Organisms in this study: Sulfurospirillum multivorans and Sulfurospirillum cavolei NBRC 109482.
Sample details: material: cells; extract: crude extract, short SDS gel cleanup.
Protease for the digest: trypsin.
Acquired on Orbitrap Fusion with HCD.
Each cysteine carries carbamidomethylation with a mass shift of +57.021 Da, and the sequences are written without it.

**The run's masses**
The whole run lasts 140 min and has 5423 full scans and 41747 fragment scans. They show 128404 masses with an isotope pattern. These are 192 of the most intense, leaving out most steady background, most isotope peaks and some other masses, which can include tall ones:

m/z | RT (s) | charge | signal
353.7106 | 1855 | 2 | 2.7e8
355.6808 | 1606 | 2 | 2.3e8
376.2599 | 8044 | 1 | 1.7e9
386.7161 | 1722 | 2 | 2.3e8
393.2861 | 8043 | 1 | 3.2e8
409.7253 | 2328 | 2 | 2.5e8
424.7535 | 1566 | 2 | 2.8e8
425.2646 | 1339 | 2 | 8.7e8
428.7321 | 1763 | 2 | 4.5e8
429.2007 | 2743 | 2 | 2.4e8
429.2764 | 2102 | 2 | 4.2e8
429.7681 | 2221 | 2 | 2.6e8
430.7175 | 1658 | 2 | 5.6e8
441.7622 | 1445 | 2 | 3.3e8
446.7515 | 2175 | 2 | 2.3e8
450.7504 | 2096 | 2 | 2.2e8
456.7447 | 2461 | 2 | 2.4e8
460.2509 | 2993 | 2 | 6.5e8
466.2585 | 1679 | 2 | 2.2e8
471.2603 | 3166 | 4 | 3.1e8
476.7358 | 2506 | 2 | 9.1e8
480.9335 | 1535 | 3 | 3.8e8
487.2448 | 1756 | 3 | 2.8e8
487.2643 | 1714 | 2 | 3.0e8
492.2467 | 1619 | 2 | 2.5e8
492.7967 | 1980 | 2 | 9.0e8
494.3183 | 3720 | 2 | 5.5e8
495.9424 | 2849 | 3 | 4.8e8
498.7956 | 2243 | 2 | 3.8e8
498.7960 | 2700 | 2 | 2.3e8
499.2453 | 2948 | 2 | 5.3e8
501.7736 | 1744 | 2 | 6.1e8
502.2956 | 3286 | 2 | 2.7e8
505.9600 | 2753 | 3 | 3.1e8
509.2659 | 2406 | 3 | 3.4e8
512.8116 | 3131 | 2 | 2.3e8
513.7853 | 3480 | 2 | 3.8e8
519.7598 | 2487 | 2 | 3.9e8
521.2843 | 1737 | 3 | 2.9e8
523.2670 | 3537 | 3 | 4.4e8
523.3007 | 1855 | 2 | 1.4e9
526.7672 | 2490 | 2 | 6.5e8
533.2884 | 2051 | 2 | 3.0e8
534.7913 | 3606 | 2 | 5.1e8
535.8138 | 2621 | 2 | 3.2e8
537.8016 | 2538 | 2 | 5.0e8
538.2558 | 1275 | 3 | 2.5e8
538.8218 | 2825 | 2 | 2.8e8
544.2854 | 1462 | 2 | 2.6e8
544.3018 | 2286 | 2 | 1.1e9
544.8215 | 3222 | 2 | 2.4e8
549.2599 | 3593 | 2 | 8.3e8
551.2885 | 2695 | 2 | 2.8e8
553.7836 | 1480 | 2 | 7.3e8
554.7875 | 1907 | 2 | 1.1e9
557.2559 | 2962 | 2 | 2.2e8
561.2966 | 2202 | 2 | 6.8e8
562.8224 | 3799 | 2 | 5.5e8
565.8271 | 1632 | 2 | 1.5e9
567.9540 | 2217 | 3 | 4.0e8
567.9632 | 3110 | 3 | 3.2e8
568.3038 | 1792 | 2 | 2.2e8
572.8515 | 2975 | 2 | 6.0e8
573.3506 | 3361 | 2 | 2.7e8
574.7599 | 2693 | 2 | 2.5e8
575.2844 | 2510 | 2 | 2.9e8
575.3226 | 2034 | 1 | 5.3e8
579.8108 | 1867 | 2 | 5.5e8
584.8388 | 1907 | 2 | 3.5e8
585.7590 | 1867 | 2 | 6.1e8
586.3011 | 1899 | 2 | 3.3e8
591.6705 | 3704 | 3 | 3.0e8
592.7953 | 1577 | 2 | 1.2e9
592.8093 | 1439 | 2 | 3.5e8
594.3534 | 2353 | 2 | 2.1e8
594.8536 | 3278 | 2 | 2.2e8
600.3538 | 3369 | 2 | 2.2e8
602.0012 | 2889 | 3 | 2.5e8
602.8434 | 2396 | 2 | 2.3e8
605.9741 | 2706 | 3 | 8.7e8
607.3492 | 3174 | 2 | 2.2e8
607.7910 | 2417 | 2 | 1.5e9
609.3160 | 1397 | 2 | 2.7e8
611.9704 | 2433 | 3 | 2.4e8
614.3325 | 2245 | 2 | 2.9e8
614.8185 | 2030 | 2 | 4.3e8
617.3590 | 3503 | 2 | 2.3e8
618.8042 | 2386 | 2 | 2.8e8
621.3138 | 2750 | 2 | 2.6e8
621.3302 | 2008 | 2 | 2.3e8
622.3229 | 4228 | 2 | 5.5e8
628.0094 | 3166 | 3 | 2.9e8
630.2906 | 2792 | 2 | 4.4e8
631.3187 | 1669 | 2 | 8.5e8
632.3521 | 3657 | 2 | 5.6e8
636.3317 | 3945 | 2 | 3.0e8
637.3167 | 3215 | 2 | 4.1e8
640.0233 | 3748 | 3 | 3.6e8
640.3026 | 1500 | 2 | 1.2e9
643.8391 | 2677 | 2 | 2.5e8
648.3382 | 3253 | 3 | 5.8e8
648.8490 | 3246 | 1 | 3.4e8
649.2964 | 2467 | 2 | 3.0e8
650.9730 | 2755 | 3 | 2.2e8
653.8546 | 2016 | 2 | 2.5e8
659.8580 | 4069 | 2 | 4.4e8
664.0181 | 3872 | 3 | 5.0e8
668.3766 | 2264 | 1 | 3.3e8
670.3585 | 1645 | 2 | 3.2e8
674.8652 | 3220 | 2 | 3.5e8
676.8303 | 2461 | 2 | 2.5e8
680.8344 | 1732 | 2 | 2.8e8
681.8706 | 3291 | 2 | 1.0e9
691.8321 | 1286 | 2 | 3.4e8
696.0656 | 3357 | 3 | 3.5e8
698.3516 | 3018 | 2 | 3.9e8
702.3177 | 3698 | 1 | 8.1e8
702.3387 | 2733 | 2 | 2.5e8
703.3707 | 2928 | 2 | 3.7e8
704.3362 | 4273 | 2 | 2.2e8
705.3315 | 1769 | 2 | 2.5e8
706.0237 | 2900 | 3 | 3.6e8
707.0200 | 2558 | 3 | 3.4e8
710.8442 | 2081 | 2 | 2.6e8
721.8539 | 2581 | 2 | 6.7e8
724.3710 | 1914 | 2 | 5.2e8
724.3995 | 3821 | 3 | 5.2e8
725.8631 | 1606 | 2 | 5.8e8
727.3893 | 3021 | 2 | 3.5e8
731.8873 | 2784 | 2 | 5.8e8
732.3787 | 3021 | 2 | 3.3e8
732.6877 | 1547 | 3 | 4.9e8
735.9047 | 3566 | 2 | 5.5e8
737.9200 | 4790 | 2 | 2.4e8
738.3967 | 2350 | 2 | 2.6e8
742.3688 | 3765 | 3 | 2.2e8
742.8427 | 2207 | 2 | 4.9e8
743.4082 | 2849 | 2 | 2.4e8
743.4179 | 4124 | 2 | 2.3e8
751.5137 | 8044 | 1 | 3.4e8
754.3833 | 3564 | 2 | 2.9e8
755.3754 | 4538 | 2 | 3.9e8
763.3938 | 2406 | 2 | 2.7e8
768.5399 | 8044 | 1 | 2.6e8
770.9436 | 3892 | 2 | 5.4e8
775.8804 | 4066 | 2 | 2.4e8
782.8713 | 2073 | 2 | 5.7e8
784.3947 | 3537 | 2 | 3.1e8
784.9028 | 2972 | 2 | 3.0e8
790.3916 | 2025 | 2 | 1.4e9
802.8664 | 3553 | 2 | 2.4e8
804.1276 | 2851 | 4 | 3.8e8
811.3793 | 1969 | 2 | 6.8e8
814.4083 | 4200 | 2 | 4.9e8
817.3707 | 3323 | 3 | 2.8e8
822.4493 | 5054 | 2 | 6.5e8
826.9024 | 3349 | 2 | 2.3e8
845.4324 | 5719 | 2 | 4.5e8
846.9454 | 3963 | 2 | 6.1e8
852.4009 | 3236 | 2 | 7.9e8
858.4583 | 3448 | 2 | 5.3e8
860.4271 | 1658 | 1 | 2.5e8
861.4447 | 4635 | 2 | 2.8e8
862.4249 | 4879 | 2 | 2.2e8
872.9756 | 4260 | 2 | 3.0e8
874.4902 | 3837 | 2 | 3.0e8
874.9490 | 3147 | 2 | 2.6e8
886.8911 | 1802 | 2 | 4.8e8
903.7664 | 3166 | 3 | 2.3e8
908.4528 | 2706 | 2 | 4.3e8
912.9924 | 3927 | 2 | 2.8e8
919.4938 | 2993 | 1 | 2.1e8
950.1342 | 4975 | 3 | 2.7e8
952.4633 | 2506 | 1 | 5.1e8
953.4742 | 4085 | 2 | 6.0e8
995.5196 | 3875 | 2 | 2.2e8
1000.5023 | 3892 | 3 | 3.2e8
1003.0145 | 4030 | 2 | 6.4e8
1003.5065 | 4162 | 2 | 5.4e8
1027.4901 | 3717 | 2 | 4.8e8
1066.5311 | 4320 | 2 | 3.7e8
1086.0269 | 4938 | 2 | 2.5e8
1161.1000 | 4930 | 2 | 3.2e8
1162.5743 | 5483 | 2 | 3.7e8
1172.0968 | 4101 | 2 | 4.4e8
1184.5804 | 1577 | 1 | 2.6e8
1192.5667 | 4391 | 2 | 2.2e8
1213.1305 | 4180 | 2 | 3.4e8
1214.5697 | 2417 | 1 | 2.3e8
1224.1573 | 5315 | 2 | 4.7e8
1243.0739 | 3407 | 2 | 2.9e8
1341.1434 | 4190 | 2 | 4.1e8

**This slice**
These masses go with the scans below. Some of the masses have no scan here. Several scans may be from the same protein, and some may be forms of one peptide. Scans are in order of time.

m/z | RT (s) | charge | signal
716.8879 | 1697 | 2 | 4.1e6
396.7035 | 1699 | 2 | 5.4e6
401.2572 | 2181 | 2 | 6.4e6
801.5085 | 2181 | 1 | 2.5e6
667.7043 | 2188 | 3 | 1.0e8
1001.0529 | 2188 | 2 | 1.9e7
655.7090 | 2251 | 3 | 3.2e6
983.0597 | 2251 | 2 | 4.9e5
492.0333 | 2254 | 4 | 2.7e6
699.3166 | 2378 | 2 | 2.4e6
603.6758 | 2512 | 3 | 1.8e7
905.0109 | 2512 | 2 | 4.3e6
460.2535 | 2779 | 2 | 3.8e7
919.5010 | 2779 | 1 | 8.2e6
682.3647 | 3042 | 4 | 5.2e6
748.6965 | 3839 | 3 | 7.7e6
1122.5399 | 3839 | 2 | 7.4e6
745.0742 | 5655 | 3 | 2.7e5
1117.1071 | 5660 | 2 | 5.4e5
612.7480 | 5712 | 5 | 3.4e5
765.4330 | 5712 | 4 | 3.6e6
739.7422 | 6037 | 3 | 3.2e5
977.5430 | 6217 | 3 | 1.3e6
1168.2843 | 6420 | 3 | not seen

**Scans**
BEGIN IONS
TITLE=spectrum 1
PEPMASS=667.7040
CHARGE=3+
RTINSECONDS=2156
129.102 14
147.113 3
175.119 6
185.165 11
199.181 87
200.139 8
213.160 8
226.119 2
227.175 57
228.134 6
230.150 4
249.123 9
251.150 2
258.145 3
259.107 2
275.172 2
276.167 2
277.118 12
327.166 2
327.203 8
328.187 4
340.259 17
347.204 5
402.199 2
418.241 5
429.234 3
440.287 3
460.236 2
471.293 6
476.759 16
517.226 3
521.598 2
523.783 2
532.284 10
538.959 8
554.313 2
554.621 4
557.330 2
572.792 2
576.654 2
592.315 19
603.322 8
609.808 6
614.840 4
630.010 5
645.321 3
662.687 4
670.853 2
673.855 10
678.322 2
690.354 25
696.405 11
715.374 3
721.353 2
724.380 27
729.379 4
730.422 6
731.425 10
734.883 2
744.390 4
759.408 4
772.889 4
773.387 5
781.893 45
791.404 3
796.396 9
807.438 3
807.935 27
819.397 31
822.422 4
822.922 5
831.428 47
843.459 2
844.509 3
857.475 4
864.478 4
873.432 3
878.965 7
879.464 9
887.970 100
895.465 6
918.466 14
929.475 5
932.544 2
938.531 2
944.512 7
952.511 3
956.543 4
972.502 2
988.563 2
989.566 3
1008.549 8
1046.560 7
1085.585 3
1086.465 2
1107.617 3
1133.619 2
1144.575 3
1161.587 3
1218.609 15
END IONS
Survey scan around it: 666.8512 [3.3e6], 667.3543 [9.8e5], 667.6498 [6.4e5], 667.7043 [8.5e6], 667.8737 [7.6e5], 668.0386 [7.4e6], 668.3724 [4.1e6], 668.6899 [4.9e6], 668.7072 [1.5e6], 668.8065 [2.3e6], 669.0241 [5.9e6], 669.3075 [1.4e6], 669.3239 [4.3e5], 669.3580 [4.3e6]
Top hit: LILVDTKGDKVESANAATR
Probability correct: 99%
Source protein: Branched-chain amino acid binding protein, LivJ-like (SMUL_2131, A0AA86AN70)
Peak annotations:
  175.119 y1
  276.167 y2
  347.204 y3
  418.241 y4
  532.284 y5
  603.322 y6
  690.354 y7
  819.397 y8
  918.466 y9
  1046.560 y10
  523.783 y10²⁺
  1161.587 y11
  1218.609 y12
  609.808 y12²⁺
  673.855 y13²⁺
  724.380 y14²⁺
  781.893 y15²⁺
  831.428 y16²⁺
  554.621 y16³⁺
  887.970 y17²⁺
  592.315 y17³⁺
  944.512 y18²⁺
  630.010 y18³⁺
  227.175 b2
  340.259 b3
  715.374 y14-H2O²⁺
  772.889 y15-H2O²⁺
  773.387 y15-NH3²⁺
  822.422 y16-H2O²⁺
  822.922 y16-NH3²⁺
  878.965 y17-H2O²⁺
  879.464 y17-NH3²⁺
  199.181 a2
  185.165 int. LV-CO
  213.160 int. LV
  230.150 int. TK
  328.187 int. LVD
  402.199 int. DTKG
  429.234 int. LVDT

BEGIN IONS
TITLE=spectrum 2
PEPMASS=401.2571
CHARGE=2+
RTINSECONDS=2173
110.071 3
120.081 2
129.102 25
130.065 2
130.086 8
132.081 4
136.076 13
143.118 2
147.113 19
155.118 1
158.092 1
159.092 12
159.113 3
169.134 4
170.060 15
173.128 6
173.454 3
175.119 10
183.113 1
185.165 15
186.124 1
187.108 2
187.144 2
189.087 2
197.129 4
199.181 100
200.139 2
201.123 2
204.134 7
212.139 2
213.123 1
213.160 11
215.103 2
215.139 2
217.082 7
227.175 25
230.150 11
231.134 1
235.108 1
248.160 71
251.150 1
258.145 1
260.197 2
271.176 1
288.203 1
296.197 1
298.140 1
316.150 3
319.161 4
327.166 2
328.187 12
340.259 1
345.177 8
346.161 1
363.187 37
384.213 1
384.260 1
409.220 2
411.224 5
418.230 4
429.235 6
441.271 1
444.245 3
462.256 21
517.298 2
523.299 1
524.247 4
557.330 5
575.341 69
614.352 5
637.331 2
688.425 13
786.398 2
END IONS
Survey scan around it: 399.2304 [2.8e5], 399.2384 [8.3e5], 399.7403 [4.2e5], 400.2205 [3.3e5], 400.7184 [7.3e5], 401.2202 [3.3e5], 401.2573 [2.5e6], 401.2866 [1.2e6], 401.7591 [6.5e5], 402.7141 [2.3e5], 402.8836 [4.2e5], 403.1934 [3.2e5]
Top hit: LILVDTK
Probability correct: 99%
Source protein: Branched-chain amino acid binding protein, LivJ-like (SMUL_2131, A0AA86AN70)
Peak annotations:
  147.113 y1
  248.160 y2
  363.187 y3
  462.256 y4
  575.341 y5
  688.425 y6
  227.175 b2
  340.259 b3
  129.102 y1-H2O
  130.086 y1-NH3
  230.150 y2-H2O
  231.134 y2-NH3
  345.177 y3-H2O
  346.161 y3-NH3
  444.245 y4-H2O
  557.330 y5-H2O
  199.181 a2
  185.165 int. LV-CO
  187.108 int. VD-CO
  189.087 int. DT-CO
  213.160 int. LV
  215.103 int. VD
  217.082 int. DT
  298.140 int. VDT-H2O
  316.150 int. VDT
  328.187 int. LVD
  429.235 int. LVDT
  441.271 int. ILVD

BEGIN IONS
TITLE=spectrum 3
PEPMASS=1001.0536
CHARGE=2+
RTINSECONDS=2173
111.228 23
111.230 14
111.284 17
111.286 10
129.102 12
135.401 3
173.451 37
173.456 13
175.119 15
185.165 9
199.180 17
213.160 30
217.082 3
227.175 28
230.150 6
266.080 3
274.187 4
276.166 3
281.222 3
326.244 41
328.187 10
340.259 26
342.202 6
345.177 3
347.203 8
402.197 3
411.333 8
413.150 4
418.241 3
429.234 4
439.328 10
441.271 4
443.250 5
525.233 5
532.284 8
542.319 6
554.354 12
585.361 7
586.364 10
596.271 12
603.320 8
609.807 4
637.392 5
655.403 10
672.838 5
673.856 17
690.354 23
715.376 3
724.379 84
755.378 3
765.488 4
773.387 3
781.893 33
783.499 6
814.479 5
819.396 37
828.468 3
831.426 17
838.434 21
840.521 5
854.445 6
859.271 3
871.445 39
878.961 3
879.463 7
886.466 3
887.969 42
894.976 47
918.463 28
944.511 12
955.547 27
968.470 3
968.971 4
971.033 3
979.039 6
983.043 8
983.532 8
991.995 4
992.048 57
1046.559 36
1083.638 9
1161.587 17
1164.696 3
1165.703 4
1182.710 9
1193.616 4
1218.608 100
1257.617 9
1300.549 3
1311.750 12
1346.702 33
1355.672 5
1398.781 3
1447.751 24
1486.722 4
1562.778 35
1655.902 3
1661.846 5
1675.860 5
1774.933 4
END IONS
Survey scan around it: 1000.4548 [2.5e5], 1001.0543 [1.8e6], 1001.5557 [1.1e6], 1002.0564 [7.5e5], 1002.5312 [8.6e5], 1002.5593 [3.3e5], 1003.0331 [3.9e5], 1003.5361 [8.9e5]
The same neutral mass as scan 1, at another charge and at about the same time. The peaks in common include scan 1's y12, y12²⁺, y13²⁺, y14²⁺, y15²⁺, y16²⁺, y17²⁺ and y18²⁺.
Top hit: LILVDTKGDKVESANAATR
Probability correct: 70%
Competing matches: LVLIDTKGDKVESANAATR 30%
Source protein: Branched-chain amino acid binding protein, LivJ-like (SMUL_2131, A0AA86AN70), if the peptide is right
Peak annotations, taking the likeliest candidate:
  175.119 y1
  276.166 y2
  347.203 y3
  418.241 y4
  532.284 y5
  603.320 y6
  690.354 y7
  819.396 y8
  918.463 y9
  1046.559 y10
  1161.587 y11
  1218.608 y12
  609.807 y12²⁺
  1346.702 y13
  673.856 y13²⁺
  1447.751 y14
  724.379 y14²⁺
  1562.778 y15
  781.893 y15²⁺
  1661.846 y16
  831.426 y16²⁺
  1774.933 y17
  887.969 y17²⁺
  944.511 y18²⁺
  227.175 b2
  340.259 b3
  439.328 b4
  554.354 b5
  655.403 b6
  783.499 b7
  840.521 b8
  955.547 b9
  1083.638 b10
  542.319 b10²⁺
  1182.710 b11
  1311.750 b12
  1398.781 b13
  715.376 y14-H2O²⁺
  878.961 y17-H2O²⁺
  879.463 y17-NH3²⁺
  637.392 b6-H2O
  765.488 b7-H2O
  1164.696 b11-H2O
  199.180 a2
  411.333 a4
  992.048 prec-H2O²⁺
  185.165 int. LV-CO
  213.160 int. LV
  217.082 int. DT
  230.150 int. TK
  326.244 int. ILV
  328.187 int. LVD
  345.177 int. DTK
  402.197 int. DTKG
  429.234 int. LVDT
  441.271 int. ILVD
  1165.703 b11-H2O 13C

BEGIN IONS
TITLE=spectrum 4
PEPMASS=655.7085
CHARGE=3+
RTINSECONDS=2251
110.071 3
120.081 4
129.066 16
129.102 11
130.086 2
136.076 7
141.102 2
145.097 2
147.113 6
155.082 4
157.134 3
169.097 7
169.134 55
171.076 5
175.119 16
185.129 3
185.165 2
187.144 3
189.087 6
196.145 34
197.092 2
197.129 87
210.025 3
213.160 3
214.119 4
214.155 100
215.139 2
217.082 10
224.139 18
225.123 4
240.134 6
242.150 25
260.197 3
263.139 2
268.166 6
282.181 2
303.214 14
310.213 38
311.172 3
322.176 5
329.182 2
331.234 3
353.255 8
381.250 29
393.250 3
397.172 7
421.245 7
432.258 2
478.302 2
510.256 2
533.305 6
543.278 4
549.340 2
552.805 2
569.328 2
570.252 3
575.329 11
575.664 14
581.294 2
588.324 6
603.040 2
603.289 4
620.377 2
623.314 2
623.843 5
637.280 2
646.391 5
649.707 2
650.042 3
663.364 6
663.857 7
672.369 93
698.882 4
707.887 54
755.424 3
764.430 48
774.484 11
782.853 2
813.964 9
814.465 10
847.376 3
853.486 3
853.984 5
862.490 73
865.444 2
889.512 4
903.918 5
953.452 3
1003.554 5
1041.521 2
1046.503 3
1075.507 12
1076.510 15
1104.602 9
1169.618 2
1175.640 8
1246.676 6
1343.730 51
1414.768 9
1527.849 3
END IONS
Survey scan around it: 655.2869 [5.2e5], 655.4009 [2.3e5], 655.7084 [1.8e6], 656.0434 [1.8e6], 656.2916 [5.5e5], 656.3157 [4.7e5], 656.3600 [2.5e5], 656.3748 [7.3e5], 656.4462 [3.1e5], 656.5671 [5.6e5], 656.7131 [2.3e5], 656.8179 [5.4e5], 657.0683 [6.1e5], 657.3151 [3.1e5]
Top hit: QIPVIAPAATNDKLTEKR
Probability correct: 99%
Source protein: Branched-chain amino acid binding protein, LivJ-like (SMUL_2131, A0AA86AN70)
Peak annotations:
  175.119 y1
  303.214 y2
  432.258 y3
  533.305 y4
  646.391 y5
  774.484 y6
  889.512 y7
  1003.554 y8
  1104.602 y9
  552.805 y9²⁺
  1175.640 y10
  588.324 y10²⁺
  1246.676 y11
  623.843 y11²⁺
  1343.730 y12
  672.369 y12²⁺
  1414.768 y13
  707.887 y13²⁺
  1527.849 y14
  764.430 y14²⁺
  813.964 y15²⁺
  862.490 y16²⁺
  575.329 y16³⁺
  242.150 b2
  663.364 y12-H2O²⁺
  663.857 y12-NH3²⁺
  698.882 y13-H2O²⁺
  755.424 y14-H2O²⁺
  853.486 y16-H2O²⁺
  853.984 y16-NH3²⁺
  224.139 b2-H2O
  225.123 b2-NH3
  322.176 b3-NH3
  421.245 b4-NH3
  214.155 a2
  649.707 prec-H2O³⁺
  141.102 int. AP-CO
  157.134 int. IA-CO
  169.097 int. AP
  169.134 int. PV-CO
  185.129 int. IA
  185.165 int. VI-CO
  187.144 int. LT-CO
  197.129 int. PV
  213.160 int. VI
  215.139 int. LT
  240.134 int. APA
  282.181 int. IAP
  310.213 int. IPV
  311.172 int. APAA
  381.250 int. PVIA
  478.302 int. PVIAP
  549.340 int. PVIAPA
  570.252 int. PAATND
  575.664 y16³⁺ 13C
  650.042 prec-H2O³⁺ 13C
  814.465 y15²⁺ 13C

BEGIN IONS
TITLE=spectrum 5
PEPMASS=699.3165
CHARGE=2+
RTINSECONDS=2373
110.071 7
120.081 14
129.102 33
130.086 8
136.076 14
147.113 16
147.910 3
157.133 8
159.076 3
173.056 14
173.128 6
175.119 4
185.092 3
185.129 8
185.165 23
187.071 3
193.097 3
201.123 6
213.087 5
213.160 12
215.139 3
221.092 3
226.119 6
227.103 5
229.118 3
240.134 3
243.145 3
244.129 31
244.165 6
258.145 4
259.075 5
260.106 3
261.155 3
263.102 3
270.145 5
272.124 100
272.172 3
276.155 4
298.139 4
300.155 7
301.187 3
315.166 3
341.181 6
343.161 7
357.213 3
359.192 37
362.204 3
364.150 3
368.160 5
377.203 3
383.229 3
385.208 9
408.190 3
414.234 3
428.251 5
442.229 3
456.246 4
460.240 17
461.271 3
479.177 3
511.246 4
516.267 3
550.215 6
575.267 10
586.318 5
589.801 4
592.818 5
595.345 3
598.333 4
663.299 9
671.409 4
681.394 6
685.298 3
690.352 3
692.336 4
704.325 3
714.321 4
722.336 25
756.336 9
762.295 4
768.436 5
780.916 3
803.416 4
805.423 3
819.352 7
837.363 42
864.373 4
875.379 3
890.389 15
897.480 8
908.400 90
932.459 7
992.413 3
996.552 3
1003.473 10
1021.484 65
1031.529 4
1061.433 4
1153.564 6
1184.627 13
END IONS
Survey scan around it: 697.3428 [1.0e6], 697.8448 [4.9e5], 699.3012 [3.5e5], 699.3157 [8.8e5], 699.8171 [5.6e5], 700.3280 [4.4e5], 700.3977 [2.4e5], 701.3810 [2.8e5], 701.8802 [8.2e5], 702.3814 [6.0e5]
Top hit: unknown

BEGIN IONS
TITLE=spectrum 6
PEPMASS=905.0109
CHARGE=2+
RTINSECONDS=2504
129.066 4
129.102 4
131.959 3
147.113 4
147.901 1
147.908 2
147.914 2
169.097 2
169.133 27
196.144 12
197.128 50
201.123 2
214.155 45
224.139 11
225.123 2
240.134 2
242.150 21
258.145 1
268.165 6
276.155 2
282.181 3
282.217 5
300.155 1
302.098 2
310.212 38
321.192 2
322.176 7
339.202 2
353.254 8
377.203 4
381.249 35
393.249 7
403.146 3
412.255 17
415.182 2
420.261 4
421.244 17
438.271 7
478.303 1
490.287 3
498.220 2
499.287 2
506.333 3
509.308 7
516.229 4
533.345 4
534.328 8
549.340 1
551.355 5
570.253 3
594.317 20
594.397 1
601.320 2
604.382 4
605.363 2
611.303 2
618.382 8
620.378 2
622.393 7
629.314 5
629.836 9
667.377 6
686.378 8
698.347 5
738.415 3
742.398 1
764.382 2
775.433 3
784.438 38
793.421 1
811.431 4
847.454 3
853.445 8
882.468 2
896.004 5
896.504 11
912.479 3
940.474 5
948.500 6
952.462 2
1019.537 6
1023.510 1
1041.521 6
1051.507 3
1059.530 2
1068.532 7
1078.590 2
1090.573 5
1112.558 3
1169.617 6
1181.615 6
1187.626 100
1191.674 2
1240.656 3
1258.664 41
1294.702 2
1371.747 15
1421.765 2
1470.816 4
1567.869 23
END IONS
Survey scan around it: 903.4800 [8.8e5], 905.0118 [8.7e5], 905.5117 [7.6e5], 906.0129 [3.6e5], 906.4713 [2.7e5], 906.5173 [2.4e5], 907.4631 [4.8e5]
Against scan 4, this peptide measures about 156.10 Da lighter. The peaks in common include scan 4's b2. Moved by the same mass: that scan's y2 to 147.113 (y1 here), y3 to 276.155 (y2 here), y4 to 377.203 (y3 here), y5 to 490.287 (y4 here), y6 to 618.382 (y5 here).
Top hit: QIPVIAPAATNDKLTEK
Probability correct: 99%
Source protein: Branched-chain amino acid binding protein, LivJ-like (SMUL_2131, A0AA86AN70)
Peak annotations:
  147.113 y1
  276.155 y2
  377.203 y3
  490.287 y4
  618.382 y5
  847.454 y7
  948.500 y8
  1019.537 y9
  1090.573 y10
  1187.626 y11
  594.317 y11²⁺
  1258.664 y12
  629.836 y12²⁺
  1371.747 y13
  686.378 y13²⁺
  1470.816 y14
  1567.869 y15
  784.438 y15²⁺
  242.150 b2
  339.202 b3
  438.271 b4
  551.355 b5
  622.393 b6
  129.102 y1-H2O
  258.145 y2-H2O
  1169.617 y11-H2O
  1240.656 y12-H2O
  775.433 y15-H2O²⁺
  224.139 b2-H2O
  225.123 b2-NH3
  321.192 b3-H2O
  322.176 b3-NH3
  420.261 b4-H2O
  421.244 b4-NH3
  533.345 b5-H2O
  534.328 b5-NH3
  604.382 b6-H2O
  605.363 b6-NH3
  214.155 a2
  594.397 a6
  896.004 prec-H2O²⁺
  896.504 prec-NH3²⁺
  169.097 int. AP
  169.133 int. PV-CO
  197.128 int. PV
  240.134 int. APA
  282.181 int. IAP
  310.212 int. IPV
  381.249 int. PVIA
  478.303 int. PVIAP
  549.340 int. PVIAPA
  570.253 int. PAATND

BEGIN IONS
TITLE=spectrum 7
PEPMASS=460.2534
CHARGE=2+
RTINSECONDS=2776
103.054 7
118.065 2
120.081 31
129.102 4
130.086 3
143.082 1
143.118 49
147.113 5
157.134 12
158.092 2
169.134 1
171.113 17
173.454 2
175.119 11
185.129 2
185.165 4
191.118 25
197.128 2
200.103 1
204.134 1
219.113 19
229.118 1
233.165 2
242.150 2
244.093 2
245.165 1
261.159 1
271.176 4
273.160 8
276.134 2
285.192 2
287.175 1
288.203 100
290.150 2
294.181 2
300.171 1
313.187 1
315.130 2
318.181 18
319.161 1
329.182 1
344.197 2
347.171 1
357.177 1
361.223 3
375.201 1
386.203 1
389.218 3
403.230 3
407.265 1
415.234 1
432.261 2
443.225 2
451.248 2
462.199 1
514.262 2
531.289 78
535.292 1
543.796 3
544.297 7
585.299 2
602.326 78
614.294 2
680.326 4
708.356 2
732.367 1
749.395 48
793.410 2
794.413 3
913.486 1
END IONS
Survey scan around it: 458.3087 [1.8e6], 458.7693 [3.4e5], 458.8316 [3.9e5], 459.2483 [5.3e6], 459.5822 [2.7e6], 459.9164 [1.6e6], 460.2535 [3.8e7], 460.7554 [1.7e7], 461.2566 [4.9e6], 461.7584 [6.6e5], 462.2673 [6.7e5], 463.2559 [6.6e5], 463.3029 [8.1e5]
Top hit: GLFAAGDLR
Probability correct: 99%
Source protein: Thioredoxin reductase (trxB, A0AA86DYC2)
Peak annotations:
  175.119 y1
  288.203 y2
  403.230 y3
  531.289 y5
  602.326 y6
  749.395 y7
  375.201 y7²⁺
  171.113 b2
  318.181 b3
  389.218 b4
  158.092 y1-NH3
  271.176 y2-NH3
  386.203 y3-NH3
  443.225 y4-NH3
  514.262 y5-NH3
  585.299 y6-NH3
  732.367 y7-NH3
  300.171 b3-H2O
  614.294 b7-H2O
  143.118 a2
  361.223 a4
  451.248 prec-H2O²⁺
  143.082 int. AA
  191.118 int. FA-CO
  200.103 int. AAG
  219.113 int. FA
  229.118 int. DL
  233.165 int. LF-CO
  244.093 int. AGD
  261.159 int. LF
  290.150 int. FAA
  315.130 int. AAGD
  347.171 int. FAAG
  357.177 int. AGDL
  120.081 immonium F

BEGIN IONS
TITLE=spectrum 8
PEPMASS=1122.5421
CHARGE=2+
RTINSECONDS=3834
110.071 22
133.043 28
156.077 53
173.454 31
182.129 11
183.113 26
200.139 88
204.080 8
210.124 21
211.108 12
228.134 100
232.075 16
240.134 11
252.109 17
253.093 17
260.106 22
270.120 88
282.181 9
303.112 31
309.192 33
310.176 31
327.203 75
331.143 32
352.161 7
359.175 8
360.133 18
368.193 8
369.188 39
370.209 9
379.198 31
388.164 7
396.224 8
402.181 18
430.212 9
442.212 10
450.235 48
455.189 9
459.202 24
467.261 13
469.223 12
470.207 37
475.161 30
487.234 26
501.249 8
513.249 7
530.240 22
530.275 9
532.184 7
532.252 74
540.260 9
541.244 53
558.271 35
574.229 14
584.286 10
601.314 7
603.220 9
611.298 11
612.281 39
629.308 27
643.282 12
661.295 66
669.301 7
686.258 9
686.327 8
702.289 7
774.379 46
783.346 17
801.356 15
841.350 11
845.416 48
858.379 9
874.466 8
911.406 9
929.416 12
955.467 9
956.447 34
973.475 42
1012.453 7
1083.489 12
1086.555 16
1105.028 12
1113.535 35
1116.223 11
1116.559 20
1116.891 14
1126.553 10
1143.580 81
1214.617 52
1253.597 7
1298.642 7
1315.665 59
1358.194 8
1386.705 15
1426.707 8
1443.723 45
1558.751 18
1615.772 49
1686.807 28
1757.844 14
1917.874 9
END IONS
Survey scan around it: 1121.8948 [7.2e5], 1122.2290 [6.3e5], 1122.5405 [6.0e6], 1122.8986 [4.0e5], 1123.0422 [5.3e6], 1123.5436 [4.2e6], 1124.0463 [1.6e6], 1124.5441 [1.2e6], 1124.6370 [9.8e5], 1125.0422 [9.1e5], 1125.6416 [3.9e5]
Top hit: QVVCAAGDGATAGIQALEYVNH
Probability correct: 99%
Source protein: Thioredoxin reductase (trxB, A0AA86DYC2)
Peak annotations:
  156.077 y1
  270.120 y2
  369.188 y3
  532.252 y4
  661.295 y5
  774.379 y6
  845.416 y7
  973.475 y8
  1086.555 y9
  1143.580 y10
  1214.617 y11
  1315.665 y12
  1386.705 y13
  1443.723 y14
  1558.751 y15
  1615.772 y16
  1686.807 y17
  1757.844 y18
  1917.874 y19
  228.134 b2
  327.203 b3
  487.234 b4
  558.271 b5
  629.308 b6
  686.327 b7
  801.356 b8
  858.379 b9
  929.416 b10
  252.109 y2-H2O
  253.093 y2-NH3
  352.161 y3-NH3
  643.282 y5-H2O
  955.467 y8-H2O
  956.447 y8-NH3
  1126.553 y10-NH3
  1298.642 y12-NH3
  1426.707 y14-NH3
  210.124 b2-H2O
  211.108 b2-NH3
  309.192 b3-H2O
  310.176 b3-NH3
  469.223 b4-H2O
  470.207 b4-NH3
  540.260 b5-H2O
  541.244 b5-NH3
  611.298 b6-H2O
  612.281 b6-NH3
  669.301 b7-NH3
  783.346 b8-H2O
  841.350 b9-NH3
  911.406 b10-H2O
  1012.453 b11-H2O
  1083.489 b12-H2O
  1253.597 b14-H2O
  200.139 a2
  530.275 a5
  601.314 a6
  1113.535 prec-H2O²⁺
  204.080 int. CA-CO
  232.075 int. CA
  260.106 int. VC
  303.112 int. CAA
  331.143 int. VCA
  359.175 int. VVC
  360.133 int. CAAG
  370.209 int. AGIQ
  402.181 int. VCAA
  430.212 int. VVCA
  110.071 immonium H
  133.043 immonium C(cam)

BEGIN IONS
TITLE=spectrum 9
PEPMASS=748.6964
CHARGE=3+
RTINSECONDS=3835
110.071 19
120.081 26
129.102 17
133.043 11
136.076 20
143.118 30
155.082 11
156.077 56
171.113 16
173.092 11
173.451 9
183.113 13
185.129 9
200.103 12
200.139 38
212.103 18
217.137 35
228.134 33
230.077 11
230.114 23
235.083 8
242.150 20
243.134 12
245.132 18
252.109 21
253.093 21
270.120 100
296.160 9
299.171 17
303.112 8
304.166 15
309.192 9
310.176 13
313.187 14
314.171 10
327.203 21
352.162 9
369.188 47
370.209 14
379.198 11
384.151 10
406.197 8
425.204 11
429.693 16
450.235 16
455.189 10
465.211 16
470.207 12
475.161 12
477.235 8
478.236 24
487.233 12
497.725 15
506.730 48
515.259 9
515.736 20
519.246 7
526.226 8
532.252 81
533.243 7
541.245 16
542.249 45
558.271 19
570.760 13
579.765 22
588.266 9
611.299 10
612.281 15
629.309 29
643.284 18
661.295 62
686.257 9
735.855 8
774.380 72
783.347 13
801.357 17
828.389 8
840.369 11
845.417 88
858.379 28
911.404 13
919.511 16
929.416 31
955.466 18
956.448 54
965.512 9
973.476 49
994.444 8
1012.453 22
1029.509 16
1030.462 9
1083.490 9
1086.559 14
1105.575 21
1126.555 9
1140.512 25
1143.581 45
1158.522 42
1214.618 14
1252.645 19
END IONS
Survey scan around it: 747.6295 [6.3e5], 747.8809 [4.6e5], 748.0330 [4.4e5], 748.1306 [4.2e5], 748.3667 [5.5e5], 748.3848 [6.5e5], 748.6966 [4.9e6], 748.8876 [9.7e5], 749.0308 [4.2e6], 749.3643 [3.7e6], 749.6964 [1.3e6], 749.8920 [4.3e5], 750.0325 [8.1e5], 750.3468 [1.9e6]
The same neutral mass as scan 8, in a different charge state and at about the same time. Recurring here: that scan's y4, y5, y6, y7, y8, y9, y10 and y11.
Top hit: QVVCAAGDGATAGIQALEYVNH
Probability correct: 99%
Source protein: Thioredoxin reductase (trxB, A0AA86DYC2)
Peak annotations:
  156.077 y1
  270.120 y2
  369.188 y3
  532.252 y4
  661.295 y5
  774.380 y6
  845.417 y7
  973.476 y8
  1086.559 y9
  1143.581 y10
  1214.618 y11
  228.134 b2
  327.203 b3
  487.233 b4
  558.271 b5
  629.309 b6
  801.357 b8
  858.379 b9
  929.416 b10
  1030.462 b11
  1158.522 b13
  252.109 y2-H2O
  253.093 y2-NH3
  352.162 y3-NH3
  643.284 y5-H2O
  828.389 y7-NH3
  955.466 y8-H2O
  956.448 y8-NH3
  478.236 y8-H2O²⁺
  1126.555 y10-NH3
  309.192 b3-H2O
  310.176 b3-NH3
  470.207 b4-NH3
  541.245 b5-NH3
  611.299 b6-H2O
  612.281 b6-NH3
  783.347 b8-H2O
  840.369 b9-H2O
  911.404 b10-H2O
  1012.453 b11-H2O
  1083.490 b12-H2O
  1140.512 b13-H2O
  200.139 a2
  143.118 int. GI-CO
  155.082 int. AT-H2O
  171.113 int. GI
  173.092 int. AT
  185.129 int. AL
  200.103 int. QA
  212.103 int. GAT-H2O
  230.077 int. GDG
  230.114 int. GAT
  242.150 int. IQ
  243.134 int. LE
  296.160 int. ALE-H2O
  299.171 int. GIQ
  303.112 int. CAA
  313.187 int. IQA
  314.171 int. ALE
  370.209 int. AGIQ
  406.197 int. LEY
  477.235 int. ALEY
  110.071 immonium H
  133.043 immonium C(cam)
  136.076 immonium Y

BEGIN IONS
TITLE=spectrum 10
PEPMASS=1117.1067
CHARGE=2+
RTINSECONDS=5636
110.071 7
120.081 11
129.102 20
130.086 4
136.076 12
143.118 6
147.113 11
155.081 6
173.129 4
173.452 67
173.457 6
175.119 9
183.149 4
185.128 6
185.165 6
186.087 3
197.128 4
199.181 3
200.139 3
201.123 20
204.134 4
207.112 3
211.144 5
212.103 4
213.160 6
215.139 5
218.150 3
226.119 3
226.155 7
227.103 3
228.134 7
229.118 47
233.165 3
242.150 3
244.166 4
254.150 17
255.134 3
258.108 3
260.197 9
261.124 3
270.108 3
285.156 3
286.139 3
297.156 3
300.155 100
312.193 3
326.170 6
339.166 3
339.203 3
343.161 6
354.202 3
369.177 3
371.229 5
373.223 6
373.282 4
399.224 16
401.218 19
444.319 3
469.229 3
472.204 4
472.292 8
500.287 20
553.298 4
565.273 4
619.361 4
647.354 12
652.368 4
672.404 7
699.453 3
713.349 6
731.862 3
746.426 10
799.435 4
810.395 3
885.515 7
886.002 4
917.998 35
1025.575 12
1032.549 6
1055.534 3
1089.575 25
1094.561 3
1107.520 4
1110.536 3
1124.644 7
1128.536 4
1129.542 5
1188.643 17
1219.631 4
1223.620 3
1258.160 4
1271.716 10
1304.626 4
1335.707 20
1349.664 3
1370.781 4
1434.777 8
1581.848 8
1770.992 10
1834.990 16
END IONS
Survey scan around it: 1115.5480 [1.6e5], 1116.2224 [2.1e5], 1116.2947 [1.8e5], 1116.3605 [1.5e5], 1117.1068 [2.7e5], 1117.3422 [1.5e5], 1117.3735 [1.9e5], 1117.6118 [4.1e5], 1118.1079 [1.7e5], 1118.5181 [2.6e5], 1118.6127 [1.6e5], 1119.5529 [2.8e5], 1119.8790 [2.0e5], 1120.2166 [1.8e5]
Top hit: DIAVPGVFVFVGM(+15.99)NVNNAILK
Probability correct: 99%
Source protein: Thioredoxin reductase (trxB, A0AA86DYC2)
Peak annotations:
  147.113 y1
  260.197 y2
  373.282 y3
  444.319 y4
  672.404 y6
  885.515 y8
  1032.549 y9
  1089.575 y10
  1188.643 y11
  1335.707 y12
  1434.777 y13
  1581.848 y14
  1834.990 y17
  917.998 y17²⁺
  229.118 b2
  300.155 b3
  399.224 b4
  553.298 b6
  652.368 b7
  799.435 b8
  129.102 y1-H2O
  130.086 y1-NH3
  1025.575 y10-CH4SO
  1124.644 y11-CH4SO
  1271.716 y12-CH4SO
  1370.781 y13-CH4SO
  1770.992 y17-CH4SO
  886.002 y17-CH4SO²⁺
  201.123 a2
  371.229 a4
  155.081 int. PG
  185.128 int. IA
  186.087 int. NA
  197.128 int. VP
  254.150 int. VPG
  401.218 int. PGVF
  500.287 int. PGVFV
  647.354 int. PGVFVF
  120.081 immonium F

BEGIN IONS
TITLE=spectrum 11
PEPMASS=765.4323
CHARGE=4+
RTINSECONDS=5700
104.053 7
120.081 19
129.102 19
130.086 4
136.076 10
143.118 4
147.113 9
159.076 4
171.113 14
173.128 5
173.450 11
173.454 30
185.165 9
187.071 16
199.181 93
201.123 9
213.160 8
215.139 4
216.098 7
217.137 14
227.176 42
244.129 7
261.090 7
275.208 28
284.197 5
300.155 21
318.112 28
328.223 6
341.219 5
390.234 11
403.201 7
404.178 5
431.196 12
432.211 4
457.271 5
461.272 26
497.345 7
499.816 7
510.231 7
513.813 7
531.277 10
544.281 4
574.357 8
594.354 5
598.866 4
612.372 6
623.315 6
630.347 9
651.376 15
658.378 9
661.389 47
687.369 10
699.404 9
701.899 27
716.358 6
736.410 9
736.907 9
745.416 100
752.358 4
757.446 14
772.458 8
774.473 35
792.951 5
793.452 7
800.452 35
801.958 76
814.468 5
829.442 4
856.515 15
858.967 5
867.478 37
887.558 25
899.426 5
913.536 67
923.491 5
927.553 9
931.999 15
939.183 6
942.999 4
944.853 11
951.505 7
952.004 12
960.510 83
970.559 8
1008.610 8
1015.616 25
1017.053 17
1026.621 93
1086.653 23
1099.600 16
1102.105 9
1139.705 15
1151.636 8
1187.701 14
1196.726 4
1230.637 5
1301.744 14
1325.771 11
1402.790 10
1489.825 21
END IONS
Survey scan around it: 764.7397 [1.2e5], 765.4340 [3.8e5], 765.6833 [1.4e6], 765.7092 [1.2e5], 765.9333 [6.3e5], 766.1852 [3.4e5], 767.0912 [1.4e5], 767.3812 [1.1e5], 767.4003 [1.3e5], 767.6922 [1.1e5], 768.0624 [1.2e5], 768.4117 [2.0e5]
Top hit: LITSDKVVGIIGEMISTNTAQIISIADKK
Probability correct: 99%
Source protein: Branched-chain amino acid binding protein, LivJ-like (SMUL_2131, A0AA86AN70)
Peak annotations:
  147.113 y1
  275.208 y2
  390.234 y3
  461.272 y4
  574.357 y5
  661.389 y6
  774.473 y7
  887.558 y8
  1015.616 y9
  1086.653 y10
  1187.701 y11
  594.354 y11²⁺
  1301.744 y12
  651.376 y12²⁺
  1402.790 y13
  701.899 y13²⁺
  1489.825 y14
  745.416 y14²⁺
  801.958 y15²⁺
  867.478 y16²⁺
  931.999 y17²⁺
  960.510 y18²⁺
  1017.053 y19²⁺
  1102.105 y21²⁺
  1151.636 y22²⁺
  944.853 y27³⁺
  227.176 b2
  328.223 b3
  658.378 b6
  757.446 b7
  856.515 b8
  913.536 b9
  457.271 b9²⁺
  1026.621 b10
  513.813 b10²⁺
  1139.705 b11
  1196.726 b12
  598.866 b12²⁺
  1325.771 b13
  129.102 y1-H2O
  130.086 y1-NH3
  736.410 y14-H2O²⁺
  736.907 y14-NH3²⁺
  792.951 y15-H2O²⁺
  793.452 y15-NH3²⁺
  858.967 y16-NH3²⁺
  923.491 y17-NH3²⁺
  951.505 y18-H2O²⁺
  952.004 y18-NH3²⁺
  1008.610 b10-H2O
  199.181 a2
  143.118 int. GI-CO
  159.076 int. GE-CO
  171.113 int. GI
  173.128 int. IS-CO
  187.071 int. GE
  201.123 int. IS
  215.139 int. IT
  216.098 int. TN
  244.129 int. DK
  261.090 int. EM
  284.197 int. GII
  300.155 int. IGE
  318.112 int. GEM
  341.219 int. GIIG
  404.178 int. STNT
  431.196 int. IGEM
  432.211 int. TSDK
  104.053 immonium M

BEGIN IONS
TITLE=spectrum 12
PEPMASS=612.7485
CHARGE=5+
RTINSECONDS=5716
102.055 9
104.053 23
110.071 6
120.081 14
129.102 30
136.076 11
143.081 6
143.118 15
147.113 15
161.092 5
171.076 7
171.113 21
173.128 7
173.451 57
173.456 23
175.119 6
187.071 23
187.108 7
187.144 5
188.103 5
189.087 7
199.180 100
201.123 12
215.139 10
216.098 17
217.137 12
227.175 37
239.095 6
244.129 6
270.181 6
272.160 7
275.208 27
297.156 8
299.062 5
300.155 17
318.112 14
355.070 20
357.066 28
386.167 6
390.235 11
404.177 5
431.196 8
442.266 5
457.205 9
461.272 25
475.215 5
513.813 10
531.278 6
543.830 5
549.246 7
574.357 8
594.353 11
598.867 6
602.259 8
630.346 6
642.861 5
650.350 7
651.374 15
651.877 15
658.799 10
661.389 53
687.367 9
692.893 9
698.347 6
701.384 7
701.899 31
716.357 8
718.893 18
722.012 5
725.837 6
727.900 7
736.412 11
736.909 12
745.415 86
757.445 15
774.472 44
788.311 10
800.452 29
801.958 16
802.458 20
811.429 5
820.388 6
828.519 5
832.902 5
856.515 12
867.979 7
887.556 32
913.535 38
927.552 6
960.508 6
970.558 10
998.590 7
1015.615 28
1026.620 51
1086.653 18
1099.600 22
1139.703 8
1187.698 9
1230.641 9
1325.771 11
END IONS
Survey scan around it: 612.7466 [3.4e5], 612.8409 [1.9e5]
Top hit: LITSDKVVGIIGEMISTNTAQIISIADKK with an M+1 precursor
Probability correct: 99%
Source protein: Branched-chain amino acid binding protein, LivJ-like (SMUL_2131, A0AA86AN70)
Peak annotations:
  147.113 y1
  275.208 y2
  390.235 y3
  461.272 y4
  574.357 y5
  661.389 y6
  774.472 y7
  887.556 y8
  1015.615 y9
  1086.653 y10
  543.830 y10²⁺
  1187.698 y11
  594.353 y11²⁺
  651.374 y12²⁺
  701.899 y13²⁺
  745.415 y14²⁺
  801.958 y15²⁺
  960.508 y18²⁺
  227.175 b2
  757.445 b7
  856.515 b8
  913.535 b9
  1026.620 b10
  513.813 b10²⁺
  1139.703 b11
  598.867 b12²⁺
  1325.771 b13
  129.102 y1-H2O
  187.108 y3-NH3²⁺
  998.590 y9-NH3
  642.861 y12-NH3²⁺
  692.893 y13-H2O²⁺
  736.412 y14-H2O²⁺
  736.909 y14-NH3²⁺
  199.180 a2
  828.519 a8
  143.118 int. GI-CO
  161.092 int. TS-CO
  171.076 int. TS-H2O
  171.113 int. GI
  173.128 int. IS-CO
  187.071 int. GE
  187.144 int. IT-CO
  188.103 int. TN-CO
  189.087 int. TS
  201.123 int. IS
  215.139 int. IT
  216.098 int. TN
  244.129 int. DK
  270.181 int. VGI
  272.160 int. SIA
  300.155 int. IGE
  318.112 int. GEM
  404.177 int. STNT
  431.196 int. IGEM
  442.266 int. DKVV
  102.055 immonium E
  104.053 immonium M
  651.877 y12²⁺ 13C
  802.458 y15²⁺ 13C

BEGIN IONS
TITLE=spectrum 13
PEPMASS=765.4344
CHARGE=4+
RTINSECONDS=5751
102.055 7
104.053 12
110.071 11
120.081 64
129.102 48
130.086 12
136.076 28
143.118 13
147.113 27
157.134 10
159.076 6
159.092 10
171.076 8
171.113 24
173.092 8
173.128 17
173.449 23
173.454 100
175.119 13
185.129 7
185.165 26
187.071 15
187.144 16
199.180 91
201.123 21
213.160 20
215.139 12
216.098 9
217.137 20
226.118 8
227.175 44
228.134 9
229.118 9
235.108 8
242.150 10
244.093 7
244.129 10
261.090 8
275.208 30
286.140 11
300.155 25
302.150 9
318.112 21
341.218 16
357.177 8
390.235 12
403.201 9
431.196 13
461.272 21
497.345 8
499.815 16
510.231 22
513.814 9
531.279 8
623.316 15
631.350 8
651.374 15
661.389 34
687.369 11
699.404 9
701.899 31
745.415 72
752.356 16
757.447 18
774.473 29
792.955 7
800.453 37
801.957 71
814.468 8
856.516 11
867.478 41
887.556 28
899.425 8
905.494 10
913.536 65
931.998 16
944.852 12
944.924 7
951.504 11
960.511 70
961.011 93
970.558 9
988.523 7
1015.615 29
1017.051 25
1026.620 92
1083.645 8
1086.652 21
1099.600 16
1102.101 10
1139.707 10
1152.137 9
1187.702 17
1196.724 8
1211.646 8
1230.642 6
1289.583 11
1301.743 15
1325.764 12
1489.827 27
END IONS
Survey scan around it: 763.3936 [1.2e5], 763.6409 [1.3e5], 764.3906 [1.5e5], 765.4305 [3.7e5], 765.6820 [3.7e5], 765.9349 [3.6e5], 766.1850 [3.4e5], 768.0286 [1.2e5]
The same precursor as scan 11. Shared peaks include scan 11's y14²⁺, y15²⁺, y16²⁺, y17²⁺, y18²⁺, y19²⁺, y21²⁺ and y27³⁺.
Top hit: LITSDKVVGIIGEMISTNTAQIISIADKK
Probability correct: 99%
Source protein: Branched-chain amino acid binding protein, LivJ-like (SMUL_2131, A0AA86AN70)
Peak annotations:
  147.113 y1
  275.208 y2
  390.235 y3
  461.272 y4
  661.389 y6
  774.473 y7
  887.556 y8
  1015.615 y9
  1086.652 y10
  1187.702 y11
  1301.743 y12
  651.374 y12²⁺
  701.899 y13²⁺
  1489.827 y14
  745.415 y14²⁺
  801.957 y15²⁺
  867.478 y16²⁺
  931.998 y17²⁺
  960.511 y18²⁺
  1017.051 y19²⁺
  1102.101 y21²⁺
  944.852 y27³⁺
  227.175 b2
  757.447 b7
  856.516 b8
  913.536 b9
  1026.620 b10
  513.814 b10²⁺
  1139.707 b11
  1196.724 b12
  1325.764 b13
  129.102 y1-H2O
  130.086 y1-NH3
  792.955 y15-H2O²⁺
  951.504 y18-H2O²⁺
  199.180 a2
  143.118 int. GI-CO
  157.134 int. IA-CO
  159.076 int. GE-CO
  171.113 int. GI
  173.092 int. TA
  173.128 int. IS-CO
  185.129 int. IA
  187.071 int. GE
  187.144 int. IT-CO
  201.123 int. IS
  215.139 int. IT
  216.098 int. TN
  242.150 int. QI
  244.129 int. DK
  261.090 int. EM
  300.155 int. IGE
  318.112 int. GEM
  341.218 int. GIIG
  431.196 int. IGEM
  102.055 immonium E
  104.053 immonium M
  961.011 y18²⁺ 13C

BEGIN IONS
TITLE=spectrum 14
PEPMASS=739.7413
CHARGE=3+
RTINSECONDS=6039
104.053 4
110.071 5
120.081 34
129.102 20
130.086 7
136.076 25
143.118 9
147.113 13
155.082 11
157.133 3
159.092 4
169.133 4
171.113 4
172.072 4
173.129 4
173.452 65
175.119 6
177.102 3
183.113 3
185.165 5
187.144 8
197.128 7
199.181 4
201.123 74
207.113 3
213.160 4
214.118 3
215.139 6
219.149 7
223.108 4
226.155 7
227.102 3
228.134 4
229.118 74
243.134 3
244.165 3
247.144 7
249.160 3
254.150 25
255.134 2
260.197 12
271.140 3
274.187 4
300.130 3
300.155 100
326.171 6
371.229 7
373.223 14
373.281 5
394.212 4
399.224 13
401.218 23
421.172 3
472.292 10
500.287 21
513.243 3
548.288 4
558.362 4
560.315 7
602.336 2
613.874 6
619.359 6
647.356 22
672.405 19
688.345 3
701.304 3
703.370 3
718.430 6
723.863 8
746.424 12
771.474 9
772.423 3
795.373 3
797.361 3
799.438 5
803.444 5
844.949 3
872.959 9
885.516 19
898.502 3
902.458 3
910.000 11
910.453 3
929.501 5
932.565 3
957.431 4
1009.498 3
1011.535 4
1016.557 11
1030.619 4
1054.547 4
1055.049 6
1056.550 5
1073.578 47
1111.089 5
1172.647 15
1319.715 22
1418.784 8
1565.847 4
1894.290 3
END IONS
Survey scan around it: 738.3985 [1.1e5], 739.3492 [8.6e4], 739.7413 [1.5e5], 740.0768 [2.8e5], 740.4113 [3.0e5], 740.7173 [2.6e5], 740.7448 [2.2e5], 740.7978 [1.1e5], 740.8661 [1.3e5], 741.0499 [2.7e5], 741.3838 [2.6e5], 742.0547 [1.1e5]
Relative to scan 10, this peptide measures about 16.00 Da lighter. The peaks in common include that scan's b3, b4, b8, y1, y2, y3, y6 and y8. Shifted by that mass: scan 10's y9 to 1016.557, y10 to 1073.578, y11 to 1172.647, y12 to 1319.715, y13 to 1418.784.
Top hit: DIAVPGVFVFVGMNVNNAILK
Probability correct: 99%
Source protein: Thioredoxin reductase (trxB, A0AA86DYC2)
Peak annotations:
  147.113 y1
  260.197 y2
  373.281 y3
  187.144 y3²⁺
  558.362 y5
  672.405 y6
  771.474 y7
  885.516 y8
  1016.557 y9
  1073.578 y10
  1172.647 y11
  1319.715 y12
  1418.784 y13
  1565.847 y14
  910.000 y17²⁺
  229.118 b2
  300.155 b3
  399.224 b4
  799.438 b8
  898.502 b9
  129.102 y1-H2O
  130.086 y1-NH3
  1056.550 y10-NH3
  201.123 a2
  371.229 a4
  143.118 int. AV-CO
  155.082 int. PG
  169.133 int. VP-CO
  171.113 int. AV
  197.128 int. VP
  214.118 int. NV
  219.149 int. VF-CO
  247.144 int. VF
  254.150 int. VPG
  300.130 int. NNA
  394.212 int. FVF
  401.218 int. PGVF
  500.287 int. PGVFV
  647.356 int. PGVFVF
  104.053 immonium M
  120.081 immonium F

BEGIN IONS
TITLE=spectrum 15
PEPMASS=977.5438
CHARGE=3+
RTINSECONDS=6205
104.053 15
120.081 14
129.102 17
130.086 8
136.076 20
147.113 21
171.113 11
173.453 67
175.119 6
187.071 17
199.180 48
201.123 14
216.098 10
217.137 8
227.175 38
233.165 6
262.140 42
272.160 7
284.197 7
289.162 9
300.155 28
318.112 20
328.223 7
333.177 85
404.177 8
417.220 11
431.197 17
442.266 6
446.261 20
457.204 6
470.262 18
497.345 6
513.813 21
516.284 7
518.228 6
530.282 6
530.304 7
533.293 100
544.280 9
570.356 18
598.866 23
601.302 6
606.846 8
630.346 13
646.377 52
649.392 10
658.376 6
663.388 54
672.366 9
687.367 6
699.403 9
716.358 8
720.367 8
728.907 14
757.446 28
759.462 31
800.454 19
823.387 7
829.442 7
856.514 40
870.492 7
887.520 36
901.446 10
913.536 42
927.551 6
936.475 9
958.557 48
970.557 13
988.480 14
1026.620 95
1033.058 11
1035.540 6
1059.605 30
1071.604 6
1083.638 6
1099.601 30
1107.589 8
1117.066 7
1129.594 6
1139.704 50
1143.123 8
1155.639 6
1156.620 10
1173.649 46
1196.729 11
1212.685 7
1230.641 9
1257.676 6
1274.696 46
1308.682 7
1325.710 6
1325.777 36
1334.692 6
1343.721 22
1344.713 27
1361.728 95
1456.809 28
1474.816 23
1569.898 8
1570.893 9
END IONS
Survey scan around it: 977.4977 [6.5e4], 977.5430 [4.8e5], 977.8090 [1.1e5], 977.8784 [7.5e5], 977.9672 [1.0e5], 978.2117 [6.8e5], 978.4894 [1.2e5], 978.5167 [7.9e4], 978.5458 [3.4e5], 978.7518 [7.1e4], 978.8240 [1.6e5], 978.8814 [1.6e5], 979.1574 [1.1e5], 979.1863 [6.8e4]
Compared with scan 11, the neutral mass is about 128.09 Da lighter. Recurring here: scan 11's b9, b10, b10²⁺, b11, b12, b12²⁺, b13 and y1. Moved by the same mass: that scan's y3 to 262.140 (y2 here), y4 to 333.177 (y3 here), y5 to 446.261 (y4 here), y6 to 533.293 (y5 here), y7 to 646.377 (y6 here).
Top hit: LITSDKVVGIIGEMISTNTAQIISIADK
Probability correct: 99%
Source protein: Branched-chain amino acid binding protein, LivJ-like (SMUL_2131, A0AA86AN70)
Peak annotations:
  147.113 y1
  262.140 y2
  333.177 y3
  446.261 y4
  533.293 y5
  646.377 y6
  759.462 y7
  887.520 y8
  958.557 y9
  1059.605 y10
  530.304 y10²⁺
  1173.649 y11
  1274.696 y12
  1361.728 y13
  1474.816 y14
  227.175 b2
  328.223 b3
  530.282 b5
  658.376 b6
  757.446 b7
  856.514 b8
  913.536 b9
  1026.620 b10
  513.813 b10²⁺
  1139.704 b11
  570.356 b11²⁺
  1196.729 b12
  598.866 b12²⁺
  1325.777 b13
  663.388 b13²⁺
  1456.809 b14
  728.907 b14²⁺
  1569.898 b15
  1143.123 b22²⁺
  129.102 y1-H2O
  130.086 y1-NH3
  870.492 y8-NH3
  1155.639 y11-H2O
  1156.620 y11-NH3
  1257.676 y12-NH3
  1343.721 y13-H2O
  1344.713 y13-NH3
  672.366 y13-H2O²⁺
  199.180 a2
  171.113 int. GI
  187.071 int. GE
  201.123 int. IS
  216.098 int. TN
  272.160 int. SIA
  284.197 int. GII
  300.155 int. IGE
  318.112 int. GEM
  404.177 int. STNT
  431.197 int. IGEM
  442.266 int. DKVV
  104.053 immonium M
  1570.893 b15 13C

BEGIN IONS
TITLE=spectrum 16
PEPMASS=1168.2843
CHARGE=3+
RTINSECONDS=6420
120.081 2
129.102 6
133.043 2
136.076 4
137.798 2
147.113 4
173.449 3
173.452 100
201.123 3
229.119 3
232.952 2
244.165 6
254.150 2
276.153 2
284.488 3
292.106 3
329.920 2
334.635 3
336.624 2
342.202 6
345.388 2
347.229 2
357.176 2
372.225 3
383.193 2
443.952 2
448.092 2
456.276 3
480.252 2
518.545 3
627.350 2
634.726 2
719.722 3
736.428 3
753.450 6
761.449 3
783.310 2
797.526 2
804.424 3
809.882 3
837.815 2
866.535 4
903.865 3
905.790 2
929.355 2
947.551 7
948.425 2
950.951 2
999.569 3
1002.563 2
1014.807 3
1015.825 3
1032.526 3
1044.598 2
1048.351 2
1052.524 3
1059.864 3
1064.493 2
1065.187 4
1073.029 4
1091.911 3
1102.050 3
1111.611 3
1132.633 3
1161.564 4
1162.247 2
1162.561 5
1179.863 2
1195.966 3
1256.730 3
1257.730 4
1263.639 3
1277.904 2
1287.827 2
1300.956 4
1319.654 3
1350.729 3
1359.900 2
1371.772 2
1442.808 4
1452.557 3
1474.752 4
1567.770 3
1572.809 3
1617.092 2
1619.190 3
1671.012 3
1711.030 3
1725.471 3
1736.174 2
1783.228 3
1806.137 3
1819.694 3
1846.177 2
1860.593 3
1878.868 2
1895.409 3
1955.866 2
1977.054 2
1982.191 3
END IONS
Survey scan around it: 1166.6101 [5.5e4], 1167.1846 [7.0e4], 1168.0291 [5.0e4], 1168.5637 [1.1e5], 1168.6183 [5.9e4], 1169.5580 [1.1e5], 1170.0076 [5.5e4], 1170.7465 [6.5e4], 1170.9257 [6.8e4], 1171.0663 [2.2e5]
Top hit: EINIGLILPMSGTLAGYGQVAYEGAELANALQPK with an M+1 precursor
Probability correct: 60%
Source protein: Branched-chain amino acid binding protein, LivJ-like (SMUL_2131, A0AA86AN70), if the peptide is right
Peak annotations:
  147.113 y1
  244.165 y2
  372.225 y3
  1111.611 y11
  1474.752 y14
  357.176 b3
  753.450 b7
  866.535 b8
  129.102 y1-H2O
  736.428 b7-NH3
  136.076 immonium Y

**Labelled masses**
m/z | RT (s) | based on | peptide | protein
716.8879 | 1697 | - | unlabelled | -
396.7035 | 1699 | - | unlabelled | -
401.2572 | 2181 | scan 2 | LILVDTK | Branched-chain amino acid binding protein, LivJ-like (A0AA86AN70)
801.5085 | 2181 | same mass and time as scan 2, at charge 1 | LILVDTK | Branched-chain amino acid binding protein, LivJ-like (A0AA86AN70)
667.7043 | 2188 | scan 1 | LILVDTKGDKVESANAATR | Branched-chain amino acid binding protein, LivJ-like (A0AA86AN70)
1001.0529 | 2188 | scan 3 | LILVDTKGDKVESANAATR (uncertain) | Branched-chain amino acid binding protein, LivJ-like (A0AA86AN70), if the peptide is right
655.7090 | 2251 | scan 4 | QIPVIAPAATNDKLTEKR | Branched-chain amino acid binding protein, LivJ-like (A0AA86AN70)
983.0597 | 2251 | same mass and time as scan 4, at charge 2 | QIPVIAPAATNDKLTEKR | Branched-chain amino acid binding protein, LivJ-like (A0AA86AN70)
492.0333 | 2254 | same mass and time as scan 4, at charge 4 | QIPVIAPAATNDKLTEKR | Branched-chain amino acid binding protein, LivJ-like (A0AA86AN70)
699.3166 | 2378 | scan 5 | unlabelled | -
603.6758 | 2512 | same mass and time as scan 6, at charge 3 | QIPVIAPAATNDKLTEK | Branched-chain amino acid binding protein, LivJ-like (A0AA86AN70)
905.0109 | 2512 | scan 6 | QIPVIAPAATNDKLTEK | Branched-chain amino acid binding protein, LivJ-like (A0AA86AN70)
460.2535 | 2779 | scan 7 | GLFAAGDLR | trxB
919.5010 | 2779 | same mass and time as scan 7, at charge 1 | GLFAAGDLR | trxB
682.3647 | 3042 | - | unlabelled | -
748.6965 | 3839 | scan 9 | QVVCAAGDGATAGIQALEYVNH | trxB
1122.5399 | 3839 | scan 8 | QVVCAAGDGATAGIQALEYVNH | trxB
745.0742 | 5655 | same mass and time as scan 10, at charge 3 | DIAVPGVFVFVGM(+15.99)NVNNAILK | trxB
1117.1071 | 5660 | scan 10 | DIAVPGVFVFVGM(+15.99)NVNNAILK | trxB
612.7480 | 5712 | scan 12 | LITSDKVVGIIGEMISTNTAQIISIADKK with an M+1 precursor | Branched-chain amino acid binding protein, LivJ-like (A0AA86AN70)
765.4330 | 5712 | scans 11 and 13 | LITSDKVVGIIGEMISTNTAQIISIADKK | Branched-chain amino acid binding protein, LivJ-like (A0AA86AN70)
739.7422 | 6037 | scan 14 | DIAVPGVFVFVGMNVNNAILK | trxB
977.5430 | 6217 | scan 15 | LITSDKVVGIIGEMISTNTAQIISIADK | Branched-chain amino acid binding protein, LivJ-like (A0AA86AN70)
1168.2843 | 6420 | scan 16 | EINIGLILPMSGTLAGYGQVAYEGAELANALQPK with an M+1 precursor (uncertain) | Branched-chain amino acid binding protein, LivJ-like (A0AA86AN70), if the peptide is right

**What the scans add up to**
- Scans 1, 2, 4, 6, 11, 12, 13 and 15: 6 peptides of Branched-chain amino acid binding protein, LivJ-like (SMUL_2131, A0AA86AN70). These scans cover residues 64-129 of its 372 residues. Scans 3 and 16 may belong here too.
- Scans 7, 8, 9, 10 and 14: 3 peptides of Thioredoxin reductase (trxB, A0AA86DYC2). These scans cover residues 227-247, 275-283 and 289-310 of its 310 residues.